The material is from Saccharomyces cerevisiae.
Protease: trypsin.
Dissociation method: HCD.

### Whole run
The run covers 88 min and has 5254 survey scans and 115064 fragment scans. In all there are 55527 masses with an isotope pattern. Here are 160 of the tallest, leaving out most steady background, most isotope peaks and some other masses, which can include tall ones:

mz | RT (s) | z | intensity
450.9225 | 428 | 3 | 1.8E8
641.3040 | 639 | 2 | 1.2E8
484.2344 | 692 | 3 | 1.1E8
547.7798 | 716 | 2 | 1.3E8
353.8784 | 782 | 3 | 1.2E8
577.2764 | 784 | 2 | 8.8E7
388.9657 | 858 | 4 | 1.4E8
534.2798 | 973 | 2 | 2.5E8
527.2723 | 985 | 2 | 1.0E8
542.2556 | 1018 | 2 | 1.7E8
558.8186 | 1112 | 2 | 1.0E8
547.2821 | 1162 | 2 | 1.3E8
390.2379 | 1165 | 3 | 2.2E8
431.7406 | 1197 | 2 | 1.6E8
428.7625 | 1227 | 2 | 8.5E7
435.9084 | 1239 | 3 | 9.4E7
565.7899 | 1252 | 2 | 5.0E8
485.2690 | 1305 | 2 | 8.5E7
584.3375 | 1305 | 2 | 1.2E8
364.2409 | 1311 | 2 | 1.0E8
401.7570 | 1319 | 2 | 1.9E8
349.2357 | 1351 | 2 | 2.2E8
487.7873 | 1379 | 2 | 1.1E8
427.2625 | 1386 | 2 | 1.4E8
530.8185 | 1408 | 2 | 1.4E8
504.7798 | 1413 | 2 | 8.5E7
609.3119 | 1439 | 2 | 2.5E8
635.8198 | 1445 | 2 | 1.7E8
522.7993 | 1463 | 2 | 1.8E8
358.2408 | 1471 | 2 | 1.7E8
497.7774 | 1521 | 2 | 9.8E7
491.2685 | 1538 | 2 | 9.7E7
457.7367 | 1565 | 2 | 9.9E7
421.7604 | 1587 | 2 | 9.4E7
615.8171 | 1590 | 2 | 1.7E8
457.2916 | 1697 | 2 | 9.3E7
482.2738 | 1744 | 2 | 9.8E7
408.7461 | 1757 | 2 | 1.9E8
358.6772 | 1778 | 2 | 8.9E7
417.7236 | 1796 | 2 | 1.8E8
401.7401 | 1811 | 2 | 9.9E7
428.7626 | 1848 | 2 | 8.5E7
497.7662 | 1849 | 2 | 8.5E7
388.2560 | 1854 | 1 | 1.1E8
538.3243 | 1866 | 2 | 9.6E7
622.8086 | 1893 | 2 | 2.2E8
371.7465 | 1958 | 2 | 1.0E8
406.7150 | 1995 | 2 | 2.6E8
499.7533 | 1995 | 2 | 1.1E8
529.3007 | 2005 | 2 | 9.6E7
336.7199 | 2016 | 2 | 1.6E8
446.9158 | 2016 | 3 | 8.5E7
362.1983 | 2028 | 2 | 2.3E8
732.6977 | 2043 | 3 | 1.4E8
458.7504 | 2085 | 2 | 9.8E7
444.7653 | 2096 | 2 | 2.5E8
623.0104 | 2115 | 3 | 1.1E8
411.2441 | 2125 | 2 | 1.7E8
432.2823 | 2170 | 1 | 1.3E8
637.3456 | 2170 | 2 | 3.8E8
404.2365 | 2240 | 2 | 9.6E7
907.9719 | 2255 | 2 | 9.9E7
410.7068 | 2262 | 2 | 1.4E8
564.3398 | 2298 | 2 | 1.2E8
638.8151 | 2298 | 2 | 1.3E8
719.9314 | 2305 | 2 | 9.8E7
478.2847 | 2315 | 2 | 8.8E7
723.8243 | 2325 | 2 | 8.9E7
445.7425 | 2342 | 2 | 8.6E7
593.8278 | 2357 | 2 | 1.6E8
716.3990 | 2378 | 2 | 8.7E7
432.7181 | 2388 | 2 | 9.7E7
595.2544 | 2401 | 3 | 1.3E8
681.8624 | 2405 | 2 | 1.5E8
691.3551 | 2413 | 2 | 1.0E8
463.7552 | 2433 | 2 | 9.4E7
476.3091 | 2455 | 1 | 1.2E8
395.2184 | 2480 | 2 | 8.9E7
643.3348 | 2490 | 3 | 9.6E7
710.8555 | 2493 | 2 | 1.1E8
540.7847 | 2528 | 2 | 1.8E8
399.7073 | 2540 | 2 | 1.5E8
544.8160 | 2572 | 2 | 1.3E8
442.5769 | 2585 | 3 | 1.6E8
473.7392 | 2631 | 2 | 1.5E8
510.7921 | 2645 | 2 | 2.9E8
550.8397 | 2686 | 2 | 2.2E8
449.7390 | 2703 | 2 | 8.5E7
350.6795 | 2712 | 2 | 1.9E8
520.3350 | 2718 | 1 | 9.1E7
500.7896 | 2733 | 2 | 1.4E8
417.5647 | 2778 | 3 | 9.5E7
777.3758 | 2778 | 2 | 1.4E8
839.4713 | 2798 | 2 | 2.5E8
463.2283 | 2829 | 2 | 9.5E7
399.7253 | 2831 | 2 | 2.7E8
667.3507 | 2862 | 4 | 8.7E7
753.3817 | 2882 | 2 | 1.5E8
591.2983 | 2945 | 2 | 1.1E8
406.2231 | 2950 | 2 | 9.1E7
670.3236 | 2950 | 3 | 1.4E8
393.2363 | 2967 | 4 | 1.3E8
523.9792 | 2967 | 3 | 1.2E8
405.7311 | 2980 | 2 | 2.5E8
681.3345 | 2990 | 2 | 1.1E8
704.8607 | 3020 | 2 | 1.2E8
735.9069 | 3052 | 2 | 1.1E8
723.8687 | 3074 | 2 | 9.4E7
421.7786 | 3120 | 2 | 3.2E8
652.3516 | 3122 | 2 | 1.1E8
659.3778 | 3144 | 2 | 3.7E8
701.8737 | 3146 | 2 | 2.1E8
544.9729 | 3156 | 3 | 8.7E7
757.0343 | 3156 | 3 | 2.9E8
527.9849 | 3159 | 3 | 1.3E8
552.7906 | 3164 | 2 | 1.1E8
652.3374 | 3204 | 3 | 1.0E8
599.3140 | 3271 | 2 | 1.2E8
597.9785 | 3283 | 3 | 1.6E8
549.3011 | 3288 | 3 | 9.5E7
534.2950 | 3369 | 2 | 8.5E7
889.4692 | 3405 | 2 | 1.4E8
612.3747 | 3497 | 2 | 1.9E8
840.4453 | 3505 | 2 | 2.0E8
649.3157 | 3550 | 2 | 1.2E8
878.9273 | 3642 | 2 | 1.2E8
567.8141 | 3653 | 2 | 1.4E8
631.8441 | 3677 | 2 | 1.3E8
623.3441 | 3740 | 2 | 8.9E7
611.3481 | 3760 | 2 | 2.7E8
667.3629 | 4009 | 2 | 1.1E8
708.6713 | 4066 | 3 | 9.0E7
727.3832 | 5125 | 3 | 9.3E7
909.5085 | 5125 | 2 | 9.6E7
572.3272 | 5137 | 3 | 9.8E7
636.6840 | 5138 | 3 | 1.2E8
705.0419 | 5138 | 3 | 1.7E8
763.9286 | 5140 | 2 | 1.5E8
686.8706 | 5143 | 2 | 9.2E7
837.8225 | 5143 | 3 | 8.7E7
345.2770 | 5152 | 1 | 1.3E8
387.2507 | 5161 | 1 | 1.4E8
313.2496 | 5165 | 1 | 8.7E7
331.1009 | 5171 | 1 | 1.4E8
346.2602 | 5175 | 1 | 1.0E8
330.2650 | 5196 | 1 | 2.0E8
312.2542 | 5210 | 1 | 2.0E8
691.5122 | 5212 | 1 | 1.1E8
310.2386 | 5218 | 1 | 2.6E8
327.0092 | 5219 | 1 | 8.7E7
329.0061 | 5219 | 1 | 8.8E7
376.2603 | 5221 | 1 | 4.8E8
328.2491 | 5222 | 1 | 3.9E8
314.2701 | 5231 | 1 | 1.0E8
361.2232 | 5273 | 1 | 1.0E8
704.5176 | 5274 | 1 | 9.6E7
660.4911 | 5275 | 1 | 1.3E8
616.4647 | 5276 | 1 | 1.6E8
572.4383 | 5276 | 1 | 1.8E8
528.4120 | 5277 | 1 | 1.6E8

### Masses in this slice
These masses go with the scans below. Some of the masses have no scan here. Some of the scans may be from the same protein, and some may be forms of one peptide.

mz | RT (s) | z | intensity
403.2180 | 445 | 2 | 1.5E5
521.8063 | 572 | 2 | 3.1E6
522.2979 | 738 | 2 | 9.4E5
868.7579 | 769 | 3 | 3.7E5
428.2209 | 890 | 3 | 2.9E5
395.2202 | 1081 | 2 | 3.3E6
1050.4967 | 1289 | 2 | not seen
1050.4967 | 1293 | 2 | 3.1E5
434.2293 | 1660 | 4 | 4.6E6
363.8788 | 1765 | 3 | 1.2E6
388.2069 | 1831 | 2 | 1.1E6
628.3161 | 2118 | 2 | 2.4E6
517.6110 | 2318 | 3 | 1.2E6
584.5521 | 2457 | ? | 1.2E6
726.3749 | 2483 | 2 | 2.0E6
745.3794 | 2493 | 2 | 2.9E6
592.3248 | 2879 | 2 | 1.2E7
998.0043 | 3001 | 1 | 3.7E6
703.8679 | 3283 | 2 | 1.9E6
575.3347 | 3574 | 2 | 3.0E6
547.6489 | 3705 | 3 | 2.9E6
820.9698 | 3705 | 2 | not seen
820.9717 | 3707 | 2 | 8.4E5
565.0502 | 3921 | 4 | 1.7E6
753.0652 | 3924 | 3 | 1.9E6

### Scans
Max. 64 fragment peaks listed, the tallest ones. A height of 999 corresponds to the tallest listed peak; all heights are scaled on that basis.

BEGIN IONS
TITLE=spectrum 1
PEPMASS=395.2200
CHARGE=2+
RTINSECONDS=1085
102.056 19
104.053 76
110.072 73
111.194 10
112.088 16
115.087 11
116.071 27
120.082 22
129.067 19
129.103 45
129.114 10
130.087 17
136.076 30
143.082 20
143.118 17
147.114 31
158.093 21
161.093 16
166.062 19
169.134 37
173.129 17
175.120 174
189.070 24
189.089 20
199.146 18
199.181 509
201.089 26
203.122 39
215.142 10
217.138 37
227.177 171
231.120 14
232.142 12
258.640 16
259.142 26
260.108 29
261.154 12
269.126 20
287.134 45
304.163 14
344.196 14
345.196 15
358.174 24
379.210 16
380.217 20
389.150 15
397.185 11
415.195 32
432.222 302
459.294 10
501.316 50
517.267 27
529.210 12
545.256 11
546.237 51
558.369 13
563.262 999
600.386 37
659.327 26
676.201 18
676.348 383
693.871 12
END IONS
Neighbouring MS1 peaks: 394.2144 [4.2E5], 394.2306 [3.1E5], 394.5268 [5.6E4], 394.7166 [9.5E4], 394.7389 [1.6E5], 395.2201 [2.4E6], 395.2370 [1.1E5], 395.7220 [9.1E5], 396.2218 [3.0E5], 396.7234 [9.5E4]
Top candidate: ILMGAER
Certainty: fairly high
Protein: Mitochondrial inner membrane i-AAA protease supercomplex subunit YME1 (YME1, P32795)
Interpreted peaks:
102.06  Imm-E
104.05  Imm-M
112.09  Imm-R-NH3
129.07  GA internal
129.11  Imm-R
158.09  y1-NH3
175.12  y1
189.07  MG internal
199.18  a2
201.09  AE internal
227.18  b2
260.11  MGA internal
287.13  y2-NH3
304.16  y2
358.17  y3-NH3
389.15  MGAE internal
415.20  y4-NH3
432.22  y4
545.26  y5-H2O
546.24  y5-NH3
563.26  y5
659.33  y6-NH3
676.35  y6

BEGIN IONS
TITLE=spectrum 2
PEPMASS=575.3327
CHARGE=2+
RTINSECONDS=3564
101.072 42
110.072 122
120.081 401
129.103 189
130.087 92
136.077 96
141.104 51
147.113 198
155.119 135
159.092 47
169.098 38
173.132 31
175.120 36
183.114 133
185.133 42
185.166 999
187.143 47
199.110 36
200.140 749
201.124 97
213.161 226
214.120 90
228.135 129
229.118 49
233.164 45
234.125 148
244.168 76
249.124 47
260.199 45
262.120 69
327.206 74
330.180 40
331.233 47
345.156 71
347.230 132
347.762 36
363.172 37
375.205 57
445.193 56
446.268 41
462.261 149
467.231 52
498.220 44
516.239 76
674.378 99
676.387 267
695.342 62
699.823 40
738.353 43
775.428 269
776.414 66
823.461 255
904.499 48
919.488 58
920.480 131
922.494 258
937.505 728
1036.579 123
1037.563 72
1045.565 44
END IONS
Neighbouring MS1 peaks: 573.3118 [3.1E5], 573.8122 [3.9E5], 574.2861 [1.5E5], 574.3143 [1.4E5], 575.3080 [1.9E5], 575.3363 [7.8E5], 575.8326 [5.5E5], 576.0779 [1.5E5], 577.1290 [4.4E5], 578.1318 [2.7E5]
Top candidate: LVNFTLDSLK
Certainty: high
Protein: Small ribosomal subunit protein mS46 (RSM28, Q03430)
Interpreted peaks:
120.08  Imm-F
129.10  y1-H2O
130.09  y1-NH3
147.11  y1
183.11  SL-H2O internal
185.17  a2
201.12  SL internal
213.16  b2
214.12  VN internal
229.12  LD internal
234.13  NF-CO internal
249.12  FT internal
260.20  y2
262.12  NF internal
327.21  b3
347.23  y3
462.26  y4
676.39  y6
823.46  y7
919.49  y8-H2O
920.48  y8-NH3
937.51  y8
1036.58  y9

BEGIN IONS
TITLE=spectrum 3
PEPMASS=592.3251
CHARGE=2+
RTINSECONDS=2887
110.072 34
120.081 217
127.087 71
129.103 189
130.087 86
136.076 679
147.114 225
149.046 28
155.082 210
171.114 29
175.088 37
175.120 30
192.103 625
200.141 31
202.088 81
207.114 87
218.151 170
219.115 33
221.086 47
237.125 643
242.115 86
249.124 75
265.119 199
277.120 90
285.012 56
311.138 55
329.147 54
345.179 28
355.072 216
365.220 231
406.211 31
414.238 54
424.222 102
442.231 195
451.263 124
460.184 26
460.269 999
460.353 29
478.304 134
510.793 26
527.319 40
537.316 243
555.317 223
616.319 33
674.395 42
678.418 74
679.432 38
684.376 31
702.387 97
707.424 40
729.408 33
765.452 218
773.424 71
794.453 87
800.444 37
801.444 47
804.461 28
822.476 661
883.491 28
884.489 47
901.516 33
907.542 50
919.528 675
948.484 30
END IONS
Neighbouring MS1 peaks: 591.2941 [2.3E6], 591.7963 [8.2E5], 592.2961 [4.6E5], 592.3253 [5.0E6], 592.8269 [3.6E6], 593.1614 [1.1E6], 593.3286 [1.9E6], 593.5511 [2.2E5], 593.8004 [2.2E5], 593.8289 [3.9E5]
Top candidate: YTPGSSLIFAK
Certainty: high
Protein: Small ribosomal subunit protein mS46 (RSM28, Q03430)
Interpreted peaks:
120.08  Imm-F
127.09  PG-CO internal
129.10  y1-H2O
130.09  y1-NH3
136.08  Imm-Y
147.11  y1
155.08  PG internal
200.14  y2-H2O
218.15  y2
219.12  FA internal
237.13  a2
242.12  PGS internal
265.12  b2
329.15  PGSS internal
345.18  GSSL internal
365.22  y3
442.23  PGSSL internal
451.26  y9-H2O^2
460.27  y9^2
478.30  y4
510.79  y10^2
555.32  PGSSLI internal
678.42  y6
765.45  y7
804.46  y8-H2O
822.48  y8
901.52  y9-H2O
919.53  y9
948.48  b9-H2O

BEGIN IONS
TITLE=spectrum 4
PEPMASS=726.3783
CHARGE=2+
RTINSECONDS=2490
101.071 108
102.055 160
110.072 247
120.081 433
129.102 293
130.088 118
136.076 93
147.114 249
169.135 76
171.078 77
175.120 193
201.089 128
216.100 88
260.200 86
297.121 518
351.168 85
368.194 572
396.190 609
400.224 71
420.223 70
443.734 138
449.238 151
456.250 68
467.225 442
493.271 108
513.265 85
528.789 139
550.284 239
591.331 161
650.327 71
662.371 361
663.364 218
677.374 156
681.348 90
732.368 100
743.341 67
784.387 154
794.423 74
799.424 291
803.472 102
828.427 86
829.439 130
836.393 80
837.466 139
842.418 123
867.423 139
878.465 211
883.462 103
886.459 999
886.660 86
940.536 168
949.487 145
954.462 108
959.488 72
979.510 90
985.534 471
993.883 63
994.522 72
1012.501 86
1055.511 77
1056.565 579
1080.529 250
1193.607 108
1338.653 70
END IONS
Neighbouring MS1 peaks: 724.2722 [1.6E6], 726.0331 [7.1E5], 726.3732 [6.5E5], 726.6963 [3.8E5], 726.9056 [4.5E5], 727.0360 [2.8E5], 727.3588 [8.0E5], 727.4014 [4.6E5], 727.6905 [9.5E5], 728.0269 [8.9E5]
Top candidate: (pyro)-QANVAVSHAMLATR
Certainty: high
Protein: Mitochondrial inner membrane i-AAA protease supercomplex subunit YME1 (YME1, P32795)
Interpreted peaks:
101.07  Imm-Q
110.07  Imm-H
175.12  y1
297.12  b3
368.19  a4
396.19  b4
443.73  y8^2
467.23  b5
493.27  y9^2
528.79  y10^2
591.33  y5
662.37  y6
799.42  y7
886.46  y8
985.53  y9
1056.57  y10

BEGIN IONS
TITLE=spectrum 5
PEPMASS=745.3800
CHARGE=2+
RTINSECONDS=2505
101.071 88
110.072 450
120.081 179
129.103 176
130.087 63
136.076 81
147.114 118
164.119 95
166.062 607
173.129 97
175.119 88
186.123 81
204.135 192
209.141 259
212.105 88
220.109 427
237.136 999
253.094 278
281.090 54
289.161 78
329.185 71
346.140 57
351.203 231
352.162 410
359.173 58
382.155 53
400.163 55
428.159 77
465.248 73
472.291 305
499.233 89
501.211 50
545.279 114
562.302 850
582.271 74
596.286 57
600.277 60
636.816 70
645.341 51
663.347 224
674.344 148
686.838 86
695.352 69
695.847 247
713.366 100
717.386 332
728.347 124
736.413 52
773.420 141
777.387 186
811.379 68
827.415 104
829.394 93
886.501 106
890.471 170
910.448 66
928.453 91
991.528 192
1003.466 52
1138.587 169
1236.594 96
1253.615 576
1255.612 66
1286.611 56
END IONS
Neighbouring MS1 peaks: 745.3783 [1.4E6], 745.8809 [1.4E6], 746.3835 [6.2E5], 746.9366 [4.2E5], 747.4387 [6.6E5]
Top candidate: VHDFTLNTPNFGK
Certainty: high
Protein: Small ribosomal subunit protein mS46 (RSM28, Q03430)
Interpreted peaks:
110.07  Imm-H
120.08  Imm-F
129.10  y1-H2O
130.09  y1-NH3
147.11  y1
186.12  y2-H2O
204.14  y2
209.14  a2
212.11  PN internal
237.14  b2
253.09  HD internal
329.19  TLN internal
351.20  y3
352.16  b3
359.17  PNF internal
400.16  HDF internal
465.25  y4
499.23  b4
501.21  HDFT internal
545.28  y5-NH3
562.30  y5
582.27  b5-H2O
600.28  b5
645.34  y6-H2O
663.35  y6
686.84  y12-H2O^2
695.35  b6-H2O
695.85  y12^2
713.37  b6
777.39  y7
827.42  b7
890.47  y8
910.45  b8-H2O
928.45  b8
991.53  y9
1138.59  y10
1236.59  y11-NH3
1253.62  y11
1286.61  b11

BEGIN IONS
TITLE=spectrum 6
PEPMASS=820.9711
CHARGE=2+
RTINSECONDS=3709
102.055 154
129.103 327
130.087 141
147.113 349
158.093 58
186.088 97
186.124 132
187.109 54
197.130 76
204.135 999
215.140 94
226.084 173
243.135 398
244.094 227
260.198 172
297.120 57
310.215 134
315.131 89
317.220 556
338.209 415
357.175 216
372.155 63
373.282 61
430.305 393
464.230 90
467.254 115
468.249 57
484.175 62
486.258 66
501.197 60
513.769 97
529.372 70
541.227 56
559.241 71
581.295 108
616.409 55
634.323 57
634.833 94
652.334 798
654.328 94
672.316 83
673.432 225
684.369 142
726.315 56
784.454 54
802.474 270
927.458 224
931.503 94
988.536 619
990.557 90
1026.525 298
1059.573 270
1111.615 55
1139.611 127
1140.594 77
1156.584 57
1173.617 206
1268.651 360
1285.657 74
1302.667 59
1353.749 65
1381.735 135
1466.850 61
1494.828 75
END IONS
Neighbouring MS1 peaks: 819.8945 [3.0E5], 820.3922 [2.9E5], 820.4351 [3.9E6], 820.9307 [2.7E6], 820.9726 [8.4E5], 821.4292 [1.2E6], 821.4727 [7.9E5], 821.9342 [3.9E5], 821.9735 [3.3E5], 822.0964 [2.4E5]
Top candidate: IRDIADNEVIELLK
Certainty: high
Protein: Mitochondrial inner membrane i-AAA protease supercomplex subunit YME1 (YME1, P32795)
Interpreted peaks:
102.06  Imm-E
129.10  y1-H2O
130.09  y1-NH3
147.11  y1
260.20  y2
373.28  y3
464.23  b8^2
513.77  b9^2
634.83  b11^2
684.37  b6
927.46  b8
1026.53  b9
1111.62  a10
1139.61  b10
1268.65  b11
1353.75  a12
1381.74  b12
1494.83  b13

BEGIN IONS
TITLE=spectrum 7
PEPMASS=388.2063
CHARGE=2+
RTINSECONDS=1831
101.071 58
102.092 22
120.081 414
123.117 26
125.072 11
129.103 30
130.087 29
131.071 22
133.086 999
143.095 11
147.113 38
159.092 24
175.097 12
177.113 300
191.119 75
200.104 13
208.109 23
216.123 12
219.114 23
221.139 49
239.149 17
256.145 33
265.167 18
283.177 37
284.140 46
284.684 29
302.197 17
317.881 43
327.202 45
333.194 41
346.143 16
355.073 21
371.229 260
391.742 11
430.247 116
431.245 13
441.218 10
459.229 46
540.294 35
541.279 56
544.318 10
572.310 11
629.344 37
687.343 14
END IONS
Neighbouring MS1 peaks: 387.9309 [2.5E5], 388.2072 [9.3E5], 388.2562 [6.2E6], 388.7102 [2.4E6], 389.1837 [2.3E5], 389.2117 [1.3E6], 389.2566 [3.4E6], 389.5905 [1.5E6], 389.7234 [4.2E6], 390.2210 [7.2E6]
Top candidate: IPTM(ox)LNA
Certainty: fairly high
Protein: Mitochondrial inner membrane i-AAA protease supercomplex subunit YME1 (YME1, P32795)
Interpreted peaks:
441.22  b4-H2O
459.23  b4
544.32  a5
572.31  b5

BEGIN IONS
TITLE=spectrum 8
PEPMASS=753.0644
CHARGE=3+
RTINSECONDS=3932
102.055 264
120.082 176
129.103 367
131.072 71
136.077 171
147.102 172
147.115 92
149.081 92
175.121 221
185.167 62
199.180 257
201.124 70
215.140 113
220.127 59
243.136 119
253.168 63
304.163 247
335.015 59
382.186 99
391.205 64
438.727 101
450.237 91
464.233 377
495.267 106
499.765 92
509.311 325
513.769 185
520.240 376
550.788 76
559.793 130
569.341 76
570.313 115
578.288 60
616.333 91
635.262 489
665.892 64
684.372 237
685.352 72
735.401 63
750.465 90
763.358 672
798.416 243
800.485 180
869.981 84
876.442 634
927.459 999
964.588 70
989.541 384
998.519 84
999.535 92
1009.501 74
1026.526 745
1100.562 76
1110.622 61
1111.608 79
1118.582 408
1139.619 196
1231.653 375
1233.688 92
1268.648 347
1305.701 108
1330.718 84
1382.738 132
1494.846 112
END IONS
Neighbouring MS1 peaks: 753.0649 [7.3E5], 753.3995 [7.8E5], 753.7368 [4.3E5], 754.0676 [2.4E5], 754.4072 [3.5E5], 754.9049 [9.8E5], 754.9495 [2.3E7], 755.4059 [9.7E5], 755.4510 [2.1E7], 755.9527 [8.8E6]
Against scan 6, the neutral mass is about 616.24 Da heavier. Recurring here: that scan's b6, b8, b8^2, b9, b9^2, b10, b11 and b13. Moved by the same mass: scan 6's y1 to 763.36 (y6 here), y2 to 876.44 (y7 here), y3 to 989.54 (y8 here).
Top candidate: IRDIADNEVIELLKDSEER
Certainty: high
Protein: Mitochondrial inner membrane i-AAA protease supercomplex subunit YME1 (YME1, P32795)
Interpreted peaks:
102.06  Imm-E
175.12  y1
215.14  IE-CO internal
243.14  IE internal
253.17  b2-NH3
304.16  y2
382.19  y6^2
391.21  b7-NH3^2
438.73  y7^2
464.23  b8^2
495.27  y8^2
513.77  b9^2
520.24  y4
550.79  y9-H2O^2
559.79  y9^2
569.34  b5
570.31  b10^2
616.33  y10^2
635.26  y5
684.37  b6
763.36  y6
798.42  b7
876.44  y7
927.46  b8
989.54  y8
1009.50  b9-NH3
1026.53  b9
1100.56  y9-H2O
1118.58  y9
1139.62  b10
1231.65  y10
1268.65  b11
1330.72  y11
1494.85  b13

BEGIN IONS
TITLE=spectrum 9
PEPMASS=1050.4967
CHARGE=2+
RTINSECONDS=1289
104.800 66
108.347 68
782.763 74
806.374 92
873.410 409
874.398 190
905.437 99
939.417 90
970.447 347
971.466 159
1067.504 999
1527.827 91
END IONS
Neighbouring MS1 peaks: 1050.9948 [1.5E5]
Top candidate: STISSIDNSQPPPPSN(deam)TNDK
Certainty: very low
Also possible: STISSIDNSQPPPPSNTN(deam)DK (very low)
The peaks do not settle the modification site.
Protein: Mitochondrial inner membrane i-AAA protease supercomplex subunit YME1 (YME1, P32795), if the peptide is right
Interpreted peaks under the best match:
873.41  y8
905.44  b9
970.45  y9
1067.50  y10

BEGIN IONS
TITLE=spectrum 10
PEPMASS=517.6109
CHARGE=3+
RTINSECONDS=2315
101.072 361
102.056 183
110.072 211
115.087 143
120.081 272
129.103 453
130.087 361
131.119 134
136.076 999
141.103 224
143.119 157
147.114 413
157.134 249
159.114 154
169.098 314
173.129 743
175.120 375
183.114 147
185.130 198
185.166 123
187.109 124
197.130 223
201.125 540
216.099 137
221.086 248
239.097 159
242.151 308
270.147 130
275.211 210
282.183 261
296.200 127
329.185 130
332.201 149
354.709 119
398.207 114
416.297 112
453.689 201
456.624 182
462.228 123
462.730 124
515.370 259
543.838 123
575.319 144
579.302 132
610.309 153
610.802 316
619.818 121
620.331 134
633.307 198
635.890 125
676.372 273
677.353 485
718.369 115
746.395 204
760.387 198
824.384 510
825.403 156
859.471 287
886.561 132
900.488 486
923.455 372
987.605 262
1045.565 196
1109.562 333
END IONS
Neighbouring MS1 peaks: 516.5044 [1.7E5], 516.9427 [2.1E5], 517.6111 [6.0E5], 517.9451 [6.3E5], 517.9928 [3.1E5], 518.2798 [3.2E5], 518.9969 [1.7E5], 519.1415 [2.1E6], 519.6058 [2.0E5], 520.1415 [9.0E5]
Top candidate: LSLQSVVM(ox)GSEEKK
Certainty: high
Protein: Small ribosomal subunit protein mS46 (RSM28, Q03430)
Interpreted peaks:
101.07  Imm-Q
102.06  Imm-E
129.10  y1-H2O
130.09  y1-NH3
147.11  y1
173.13  a2
183.11  b2-H2O
201.13  b2
275.21  y2
296.20  b3-H2O
329.19  SLQ internal
462.23  y8^2
462.73  y8^2 isotope
610.31  y11-H2O^2
610.80  y11-NH3^2
620.33  y5
677.35  y6
760.39  y7-CH4SO
824.38  y7
923.46  y8
1045.57  y10-CH4SO
1109.56  y10

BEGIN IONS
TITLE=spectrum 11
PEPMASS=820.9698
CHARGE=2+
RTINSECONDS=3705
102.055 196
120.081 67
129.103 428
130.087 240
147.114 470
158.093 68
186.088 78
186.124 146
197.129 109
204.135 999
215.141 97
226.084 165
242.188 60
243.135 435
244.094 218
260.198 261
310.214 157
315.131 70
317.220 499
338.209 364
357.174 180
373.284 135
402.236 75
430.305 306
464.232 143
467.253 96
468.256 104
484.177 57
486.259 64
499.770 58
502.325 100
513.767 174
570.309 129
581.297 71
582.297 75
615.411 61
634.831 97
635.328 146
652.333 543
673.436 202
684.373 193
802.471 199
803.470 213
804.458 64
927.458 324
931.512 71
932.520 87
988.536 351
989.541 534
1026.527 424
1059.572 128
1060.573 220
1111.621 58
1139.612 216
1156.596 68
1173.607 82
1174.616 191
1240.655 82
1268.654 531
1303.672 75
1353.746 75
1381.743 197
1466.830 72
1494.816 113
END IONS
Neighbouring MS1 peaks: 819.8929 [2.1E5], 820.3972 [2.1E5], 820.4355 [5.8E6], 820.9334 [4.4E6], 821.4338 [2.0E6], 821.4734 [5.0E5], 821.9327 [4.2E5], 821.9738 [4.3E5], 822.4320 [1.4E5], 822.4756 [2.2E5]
The same precursor as scan 6 and at about the same time. The peaks in common include that scan's b10, b11, b11^2, b12, b13, y1, y2 and y3.
Top candidate: IRDIADNEVIELLK
Certainty: high
Protein: Mitochondrial inner membrane i-AAA protease supercomplex subunit YME1 (YME1, P32795)
Interpreted peaks:
102.06  Imm-E
129.10  y1-H2O
130.09  y1-NH3
147.11  y1
242.19  y2-H2O
260.20  y2
373.28  y3
464.23  b8^2
502.33  y4
513.77  b9^2
570.31  b10^2
615.41  y5
634.83  b11^2
635.33  b11^2 isotope
684.37  b6
927.46  b8
1026.53  b9
1111.62  a10
1139.61  b10
1240.66  a11
1268.65  b11
1353.75  a12
1381.74  b12
1466.83  a13
1494.82  b13

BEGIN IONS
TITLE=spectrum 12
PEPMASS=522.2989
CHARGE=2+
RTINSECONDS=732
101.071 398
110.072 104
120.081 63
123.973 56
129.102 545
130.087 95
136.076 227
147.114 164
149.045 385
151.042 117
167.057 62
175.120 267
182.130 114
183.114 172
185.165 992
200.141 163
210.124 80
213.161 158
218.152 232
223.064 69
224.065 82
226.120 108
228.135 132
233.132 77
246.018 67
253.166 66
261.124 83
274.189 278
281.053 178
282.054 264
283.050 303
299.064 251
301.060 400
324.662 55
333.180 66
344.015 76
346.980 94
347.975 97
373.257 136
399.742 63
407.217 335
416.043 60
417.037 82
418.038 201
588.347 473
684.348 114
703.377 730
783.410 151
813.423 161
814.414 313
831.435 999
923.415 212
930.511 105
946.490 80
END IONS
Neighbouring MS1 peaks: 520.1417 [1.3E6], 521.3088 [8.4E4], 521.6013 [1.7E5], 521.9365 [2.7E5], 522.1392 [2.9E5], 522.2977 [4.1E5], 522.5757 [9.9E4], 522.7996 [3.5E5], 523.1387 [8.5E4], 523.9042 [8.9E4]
Top candidate: LVQN(deam)SQVVR
Certainty: high
Protein: Small ribosomal subunit protein mS46 (RSM28, Q03430)
Interpreted peaks:
101.07  Imm-Q
175.12  y1
185.17  a2
200.14  VQ-CO internal
213.16  b2
228.14  VQ internal
274.19  y2
373.26  y3
407.22  y7-H2O^2
588.35  y5
703.38  y6
813.42  y7-H2O
814.41  y7-NH3
831.44  y7
930.51  y8

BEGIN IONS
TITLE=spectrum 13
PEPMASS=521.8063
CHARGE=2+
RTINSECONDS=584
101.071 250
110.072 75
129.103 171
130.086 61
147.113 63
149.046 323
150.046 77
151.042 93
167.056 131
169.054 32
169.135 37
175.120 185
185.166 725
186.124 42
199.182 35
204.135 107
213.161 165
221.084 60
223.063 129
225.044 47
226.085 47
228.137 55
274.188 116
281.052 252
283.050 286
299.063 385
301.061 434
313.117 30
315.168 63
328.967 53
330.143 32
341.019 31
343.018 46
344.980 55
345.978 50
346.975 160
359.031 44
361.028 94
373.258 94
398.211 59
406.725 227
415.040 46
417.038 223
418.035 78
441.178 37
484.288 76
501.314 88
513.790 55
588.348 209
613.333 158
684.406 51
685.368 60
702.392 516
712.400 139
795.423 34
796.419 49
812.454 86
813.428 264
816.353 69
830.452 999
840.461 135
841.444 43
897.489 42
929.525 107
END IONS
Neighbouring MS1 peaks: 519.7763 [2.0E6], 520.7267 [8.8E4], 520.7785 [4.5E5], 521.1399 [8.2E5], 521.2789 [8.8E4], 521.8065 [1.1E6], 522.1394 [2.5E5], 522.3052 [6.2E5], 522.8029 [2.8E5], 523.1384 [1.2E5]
Relative to scan 12, this peptide measures about 0.99 Da lighter. Shared peaks include scan 12's b2, y1, y2, y3 and y5. Moved by the same mass: scan 12's y6 to 702.39, y7 to 830.45, y8 to 929.53.
Top candidate: LVQNSQVVR
Certainty: high
Protein: Small ribosomal subunit protein mS46 (RSM28, Q03430)
Interpreted peaks:
101.07  Imm-Q
175.12  y1
185.17  a2
213.16  b2
228.14  VQ internal
274.19  y2
315.17  SQV internal
330.14  QNS internal
373.26  y3
406.73  y7-H2O^2
484.29  y4-NH3
501.31  y4
588.35  y5
685.37  y6-NH3
702.39  y6
813.43  y7-NH3
830.45  y7
929.53  y8

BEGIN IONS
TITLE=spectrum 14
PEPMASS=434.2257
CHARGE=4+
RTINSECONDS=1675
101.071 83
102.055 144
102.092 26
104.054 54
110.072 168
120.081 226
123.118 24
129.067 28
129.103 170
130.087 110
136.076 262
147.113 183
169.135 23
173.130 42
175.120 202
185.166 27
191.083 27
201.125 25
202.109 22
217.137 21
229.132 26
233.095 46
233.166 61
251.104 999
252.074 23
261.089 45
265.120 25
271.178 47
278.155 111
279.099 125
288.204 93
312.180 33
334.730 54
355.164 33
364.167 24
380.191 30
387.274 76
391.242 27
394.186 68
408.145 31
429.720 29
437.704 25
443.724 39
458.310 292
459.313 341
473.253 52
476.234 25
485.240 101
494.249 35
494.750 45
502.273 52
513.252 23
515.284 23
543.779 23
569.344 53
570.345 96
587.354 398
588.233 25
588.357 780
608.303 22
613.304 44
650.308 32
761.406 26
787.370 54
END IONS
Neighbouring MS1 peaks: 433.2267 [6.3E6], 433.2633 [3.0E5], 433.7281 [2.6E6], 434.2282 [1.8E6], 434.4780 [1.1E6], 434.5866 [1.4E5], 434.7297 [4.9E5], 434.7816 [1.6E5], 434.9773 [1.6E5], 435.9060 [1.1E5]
Top candidate: IFHDHHVTVEQLMK
Certainty: high
Protein: Mitochondrial protein import protein ZIM17 (ZIM17, P42844)
Interpreted peaks:
101.07  Imm-Q
102.06  Imm-E
104.05  Imm-M
110.07  Imm-H
120.08  Imm-F
129.10  y1-H2O
130.09  y1-NH3
147.11  y1
233.17  a2
278.16  y2
391.24  y3
394.19  b6^2
429.72  p-H2O^4
443.72  b7^2
485.24  b8-H2O^2
494.25  b8^2
502.27  y4-NH3
513.25  b4
543.78  b9^2
608.30  b10^2
650.31  b5
787.37  b6

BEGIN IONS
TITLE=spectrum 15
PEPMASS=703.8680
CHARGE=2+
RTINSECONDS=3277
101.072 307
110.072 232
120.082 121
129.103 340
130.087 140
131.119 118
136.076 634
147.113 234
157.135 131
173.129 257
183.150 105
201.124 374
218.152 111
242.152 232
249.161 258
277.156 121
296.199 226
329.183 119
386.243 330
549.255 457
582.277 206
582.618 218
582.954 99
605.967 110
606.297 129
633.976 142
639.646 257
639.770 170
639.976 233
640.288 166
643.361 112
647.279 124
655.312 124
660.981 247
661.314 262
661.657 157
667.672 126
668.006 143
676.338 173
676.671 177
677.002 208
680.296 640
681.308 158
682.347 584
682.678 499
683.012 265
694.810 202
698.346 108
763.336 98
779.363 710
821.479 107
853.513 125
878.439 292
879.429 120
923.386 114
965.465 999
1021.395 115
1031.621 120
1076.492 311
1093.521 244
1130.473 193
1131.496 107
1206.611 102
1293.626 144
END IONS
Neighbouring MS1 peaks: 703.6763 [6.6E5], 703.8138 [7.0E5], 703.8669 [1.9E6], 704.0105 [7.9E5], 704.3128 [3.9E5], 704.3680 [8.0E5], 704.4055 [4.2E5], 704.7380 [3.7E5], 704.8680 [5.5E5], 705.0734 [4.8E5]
Compared with scan 10, this peptide measures about 144.09 Da lighter. Shared peaks include scan 10's b2 and y1. Moved by the same mass: that scan's y7 to 680.30 (y6 here), y8 to 779.36 (y7 here), y10 to 965.47 (y9 here).
Top candidate: LSLQSVVMGSEEK
Certainty: high
Protein: Small ribosomal subunit protein mS46 (RSM28, Q03430)
Interpreted peaks:
101.07  Imm-Q
129.10  y1-H2O
130.09  y1-NH3
147.11  y1
173.13  a2
201.12  b2
296.20  b3-H2O
329.18  SLQ internal
549.26  y5
680.30  y6
779.36  y7
878.44  y8
965.47  y9
1076.49  y10-NH3
1093.52  y10
1206.61  y11

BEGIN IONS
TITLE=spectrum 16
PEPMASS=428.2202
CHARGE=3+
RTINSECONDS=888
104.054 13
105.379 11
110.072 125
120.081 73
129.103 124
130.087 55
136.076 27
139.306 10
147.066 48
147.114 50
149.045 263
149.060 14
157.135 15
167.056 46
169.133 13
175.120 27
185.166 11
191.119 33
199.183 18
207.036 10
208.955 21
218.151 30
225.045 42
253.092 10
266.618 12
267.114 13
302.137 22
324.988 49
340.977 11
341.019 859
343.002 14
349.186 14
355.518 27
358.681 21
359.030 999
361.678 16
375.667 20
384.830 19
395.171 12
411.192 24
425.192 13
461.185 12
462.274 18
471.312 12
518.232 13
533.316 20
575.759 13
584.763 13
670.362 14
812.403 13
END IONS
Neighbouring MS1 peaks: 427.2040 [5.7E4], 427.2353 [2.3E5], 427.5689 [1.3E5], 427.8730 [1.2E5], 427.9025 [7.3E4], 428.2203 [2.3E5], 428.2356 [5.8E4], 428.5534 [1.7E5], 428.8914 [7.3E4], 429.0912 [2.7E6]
Top candidate: AFHEAGHAIMAK
Certainty: fairly high
Protein: Mitochondrial inner membrane i-AAA protease supercomplex subunit YME1 (YME1, P32795)
Interpreted peaks:
104.05  Imm-M
110.07  Imm-H
120.08  Imm-F
129.10  y1-H2O
130.09  y1-NH3
147.11  y1
191.12  a2
218.15  y2
349.19  y3
355.52  y10^3
375.67  b7^2
411.19  b8^2
462.27  y4
533.32  y5
670.36  y6

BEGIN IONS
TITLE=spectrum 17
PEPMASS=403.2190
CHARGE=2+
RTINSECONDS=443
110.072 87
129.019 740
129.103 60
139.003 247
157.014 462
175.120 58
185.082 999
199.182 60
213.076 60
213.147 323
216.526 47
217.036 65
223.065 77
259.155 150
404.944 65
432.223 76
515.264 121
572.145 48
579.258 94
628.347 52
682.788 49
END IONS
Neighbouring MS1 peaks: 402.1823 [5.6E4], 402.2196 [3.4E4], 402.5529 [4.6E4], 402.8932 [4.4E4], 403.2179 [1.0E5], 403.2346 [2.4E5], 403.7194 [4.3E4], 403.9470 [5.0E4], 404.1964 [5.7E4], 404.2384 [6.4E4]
Against scan 1, this peptide measures about 16.00 Da heavier. Shared peaks include scan 1's y1 and y4. Moved by the same mass: scan 1's y5 to 579.26.
Top candidate: ILM(ox)GAER
Certainty: fairly high
Protein: Mitochondrial inner membrane i-AAA protease supercomplex subunit YME1 (YME1, P32795)
Interpreted peaks:
175.12  y1
199.18  a2
432.22  y4
579.26  y5

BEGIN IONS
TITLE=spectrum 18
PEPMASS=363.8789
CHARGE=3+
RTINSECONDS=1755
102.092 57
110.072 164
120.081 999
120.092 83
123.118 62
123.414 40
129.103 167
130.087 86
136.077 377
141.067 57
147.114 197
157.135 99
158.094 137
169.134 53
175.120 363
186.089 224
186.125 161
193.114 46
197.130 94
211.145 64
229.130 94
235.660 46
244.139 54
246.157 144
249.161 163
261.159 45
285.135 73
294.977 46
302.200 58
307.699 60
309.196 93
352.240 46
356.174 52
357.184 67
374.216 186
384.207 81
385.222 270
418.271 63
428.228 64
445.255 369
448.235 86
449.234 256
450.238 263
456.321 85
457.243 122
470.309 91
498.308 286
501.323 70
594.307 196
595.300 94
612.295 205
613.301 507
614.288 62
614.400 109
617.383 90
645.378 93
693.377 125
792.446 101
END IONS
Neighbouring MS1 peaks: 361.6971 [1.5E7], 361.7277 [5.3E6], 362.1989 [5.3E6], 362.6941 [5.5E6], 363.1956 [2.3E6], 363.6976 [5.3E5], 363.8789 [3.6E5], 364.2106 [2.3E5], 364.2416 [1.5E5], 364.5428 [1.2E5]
Top candidate: IRDLFAQAR
Certainty: high
Protein: Mitochondrial inner membrane i-AAA protease supercomplex subunit YME1 (YME1, P32795)
Interpreted peaks:
120.08  Imm-F
158.09  y1-NH3
175.12  y1
193.11  b3^2
229.13  y2-NH3
246.16  y2
374.22  y3
385.22  b3
428.23  y4-NH3
445.26  y4
470.31  a4
498.31  b4
617.38  a5
645.38  b5

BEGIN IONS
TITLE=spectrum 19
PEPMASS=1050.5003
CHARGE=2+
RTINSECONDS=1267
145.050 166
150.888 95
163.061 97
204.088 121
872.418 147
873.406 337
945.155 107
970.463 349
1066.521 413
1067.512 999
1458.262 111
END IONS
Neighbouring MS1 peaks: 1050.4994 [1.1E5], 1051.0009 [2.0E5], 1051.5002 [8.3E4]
Top candidate: STISSIDNSQPPPPSNTNDK as its M+1 isotope
Certainty: very low
Also possible: STISSIDNSQPPPPSN(deam)TNDK (very low); STISSIDNSQPPPPSNTN(deam)DK (very low); STISSIDN(deam)SQPPPPSNTNDK (very low)
Protein: Mitochondrial inner membrane i-AAA protease supercomplex subunit YME1 (YME1, P32795), if the peptide is right
Interpreted peaks under the best match:
872.42  y8
1066.52  y10

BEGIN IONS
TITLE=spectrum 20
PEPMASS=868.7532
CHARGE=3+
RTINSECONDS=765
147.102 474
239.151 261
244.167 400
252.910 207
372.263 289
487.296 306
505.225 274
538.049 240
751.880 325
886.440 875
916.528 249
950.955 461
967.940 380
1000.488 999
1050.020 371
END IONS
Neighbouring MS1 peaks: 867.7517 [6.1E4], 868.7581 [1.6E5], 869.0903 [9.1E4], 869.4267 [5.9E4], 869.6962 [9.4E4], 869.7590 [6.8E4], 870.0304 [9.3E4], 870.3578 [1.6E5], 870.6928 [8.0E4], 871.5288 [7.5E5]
Top candidate: TSTNTVVEGPDSDERKDIGDDKPK as its M+1 isotope
Certainty: medium
Also possible: TSTN(deam)TVVEGPDSDERKDIGDDKPK (very low)
The 1 Da shift has two readings: isotope or deamidation.
Protein: Mitochondrial inner membrane i-AAA protease supercomplex subunit YME1 (YME1, P32795)
Interpreted peaks under the best match:
244.17  y2
372.26  y3
487.30  y4
505.23  b5
751.88  y13^2
886.44  y16^2
950.96  y17^2
1000.49  y18^2
1050.02  y19^2

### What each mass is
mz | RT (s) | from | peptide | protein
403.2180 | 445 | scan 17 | ILM(ox)GAER | YME1
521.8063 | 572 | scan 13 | LVQNSQVVR | RSM28
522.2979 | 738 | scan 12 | LVQN(deam)SQVVR | RSM28
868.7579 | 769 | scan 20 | TSTNTVVEGPDSDERKDIGDDKPK as its M+1 isotope (uncertain) | YME1
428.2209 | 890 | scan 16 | AFHEAGHAIMAK | YME1
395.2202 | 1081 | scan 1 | ILMGAER | YME1
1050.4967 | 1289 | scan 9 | STISSIDNSQPPPPSN(deam)TNDK (only a guess) | YME1, if the peptide is right
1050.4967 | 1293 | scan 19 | STISSIDNSQPPPPSNTNDK as its M+1 isotope (only a guess) | YME1, if the peptide is right
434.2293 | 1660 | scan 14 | IFHDHHVTVEQLMK | ZIM17
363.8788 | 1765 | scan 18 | IRDLFAQAR | YME1
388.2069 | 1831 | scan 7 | IPTM(ox)LNA | YME1
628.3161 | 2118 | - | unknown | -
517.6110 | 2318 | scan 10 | LSLQSVVM(ox)GSEEKK | RSM28
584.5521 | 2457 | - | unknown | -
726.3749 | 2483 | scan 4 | (pyro)-QANVAVSHAMLATR | YME1
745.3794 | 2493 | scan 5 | VHDFTLNTPNFGK | RSM28
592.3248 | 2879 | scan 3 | YTPGSSLIFAK | RSM28
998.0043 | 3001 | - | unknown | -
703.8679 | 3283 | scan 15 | LSLQSVVMGSEEK | RSM28
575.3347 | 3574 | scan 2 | LVNFTLDSLK | RSM28
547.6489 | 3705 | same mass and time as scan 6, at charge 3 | IRDIADNEVIELLK | YME1
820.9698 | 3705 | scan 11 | IRDIADNEVIELLK | YME1
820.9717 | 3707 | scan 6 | IRDIADNEVIELLK | YME1
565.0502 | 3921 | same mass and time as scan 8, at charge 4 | IRDIADNEVIELLKDSEER | YME1
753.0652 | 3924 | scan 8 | IRDIADNEVIELLKDSEER | YME1

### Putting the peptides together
- Scans 1, 4, 6, 7, 8, 11, 16, 17, 18 and 20: 8 peptides of Mitochondrial inner membrane i-AAA protease supercomplex subunit YME1 (YME1, P32795). These scans cover residues 94-107, 362-370, 518-524, 538-549, 655-673 and 717-747 of its 747 residues. Scans 9 and 19 may belong here too.
- Scans 2, 3, 5, 10, 12, 13 and 15: 6 peptides of Small ribosomal subunit protein mS46 (RSM28, Q03430). These scans cover residues 225-234, 251-274 and 322-344 of its 361 residues.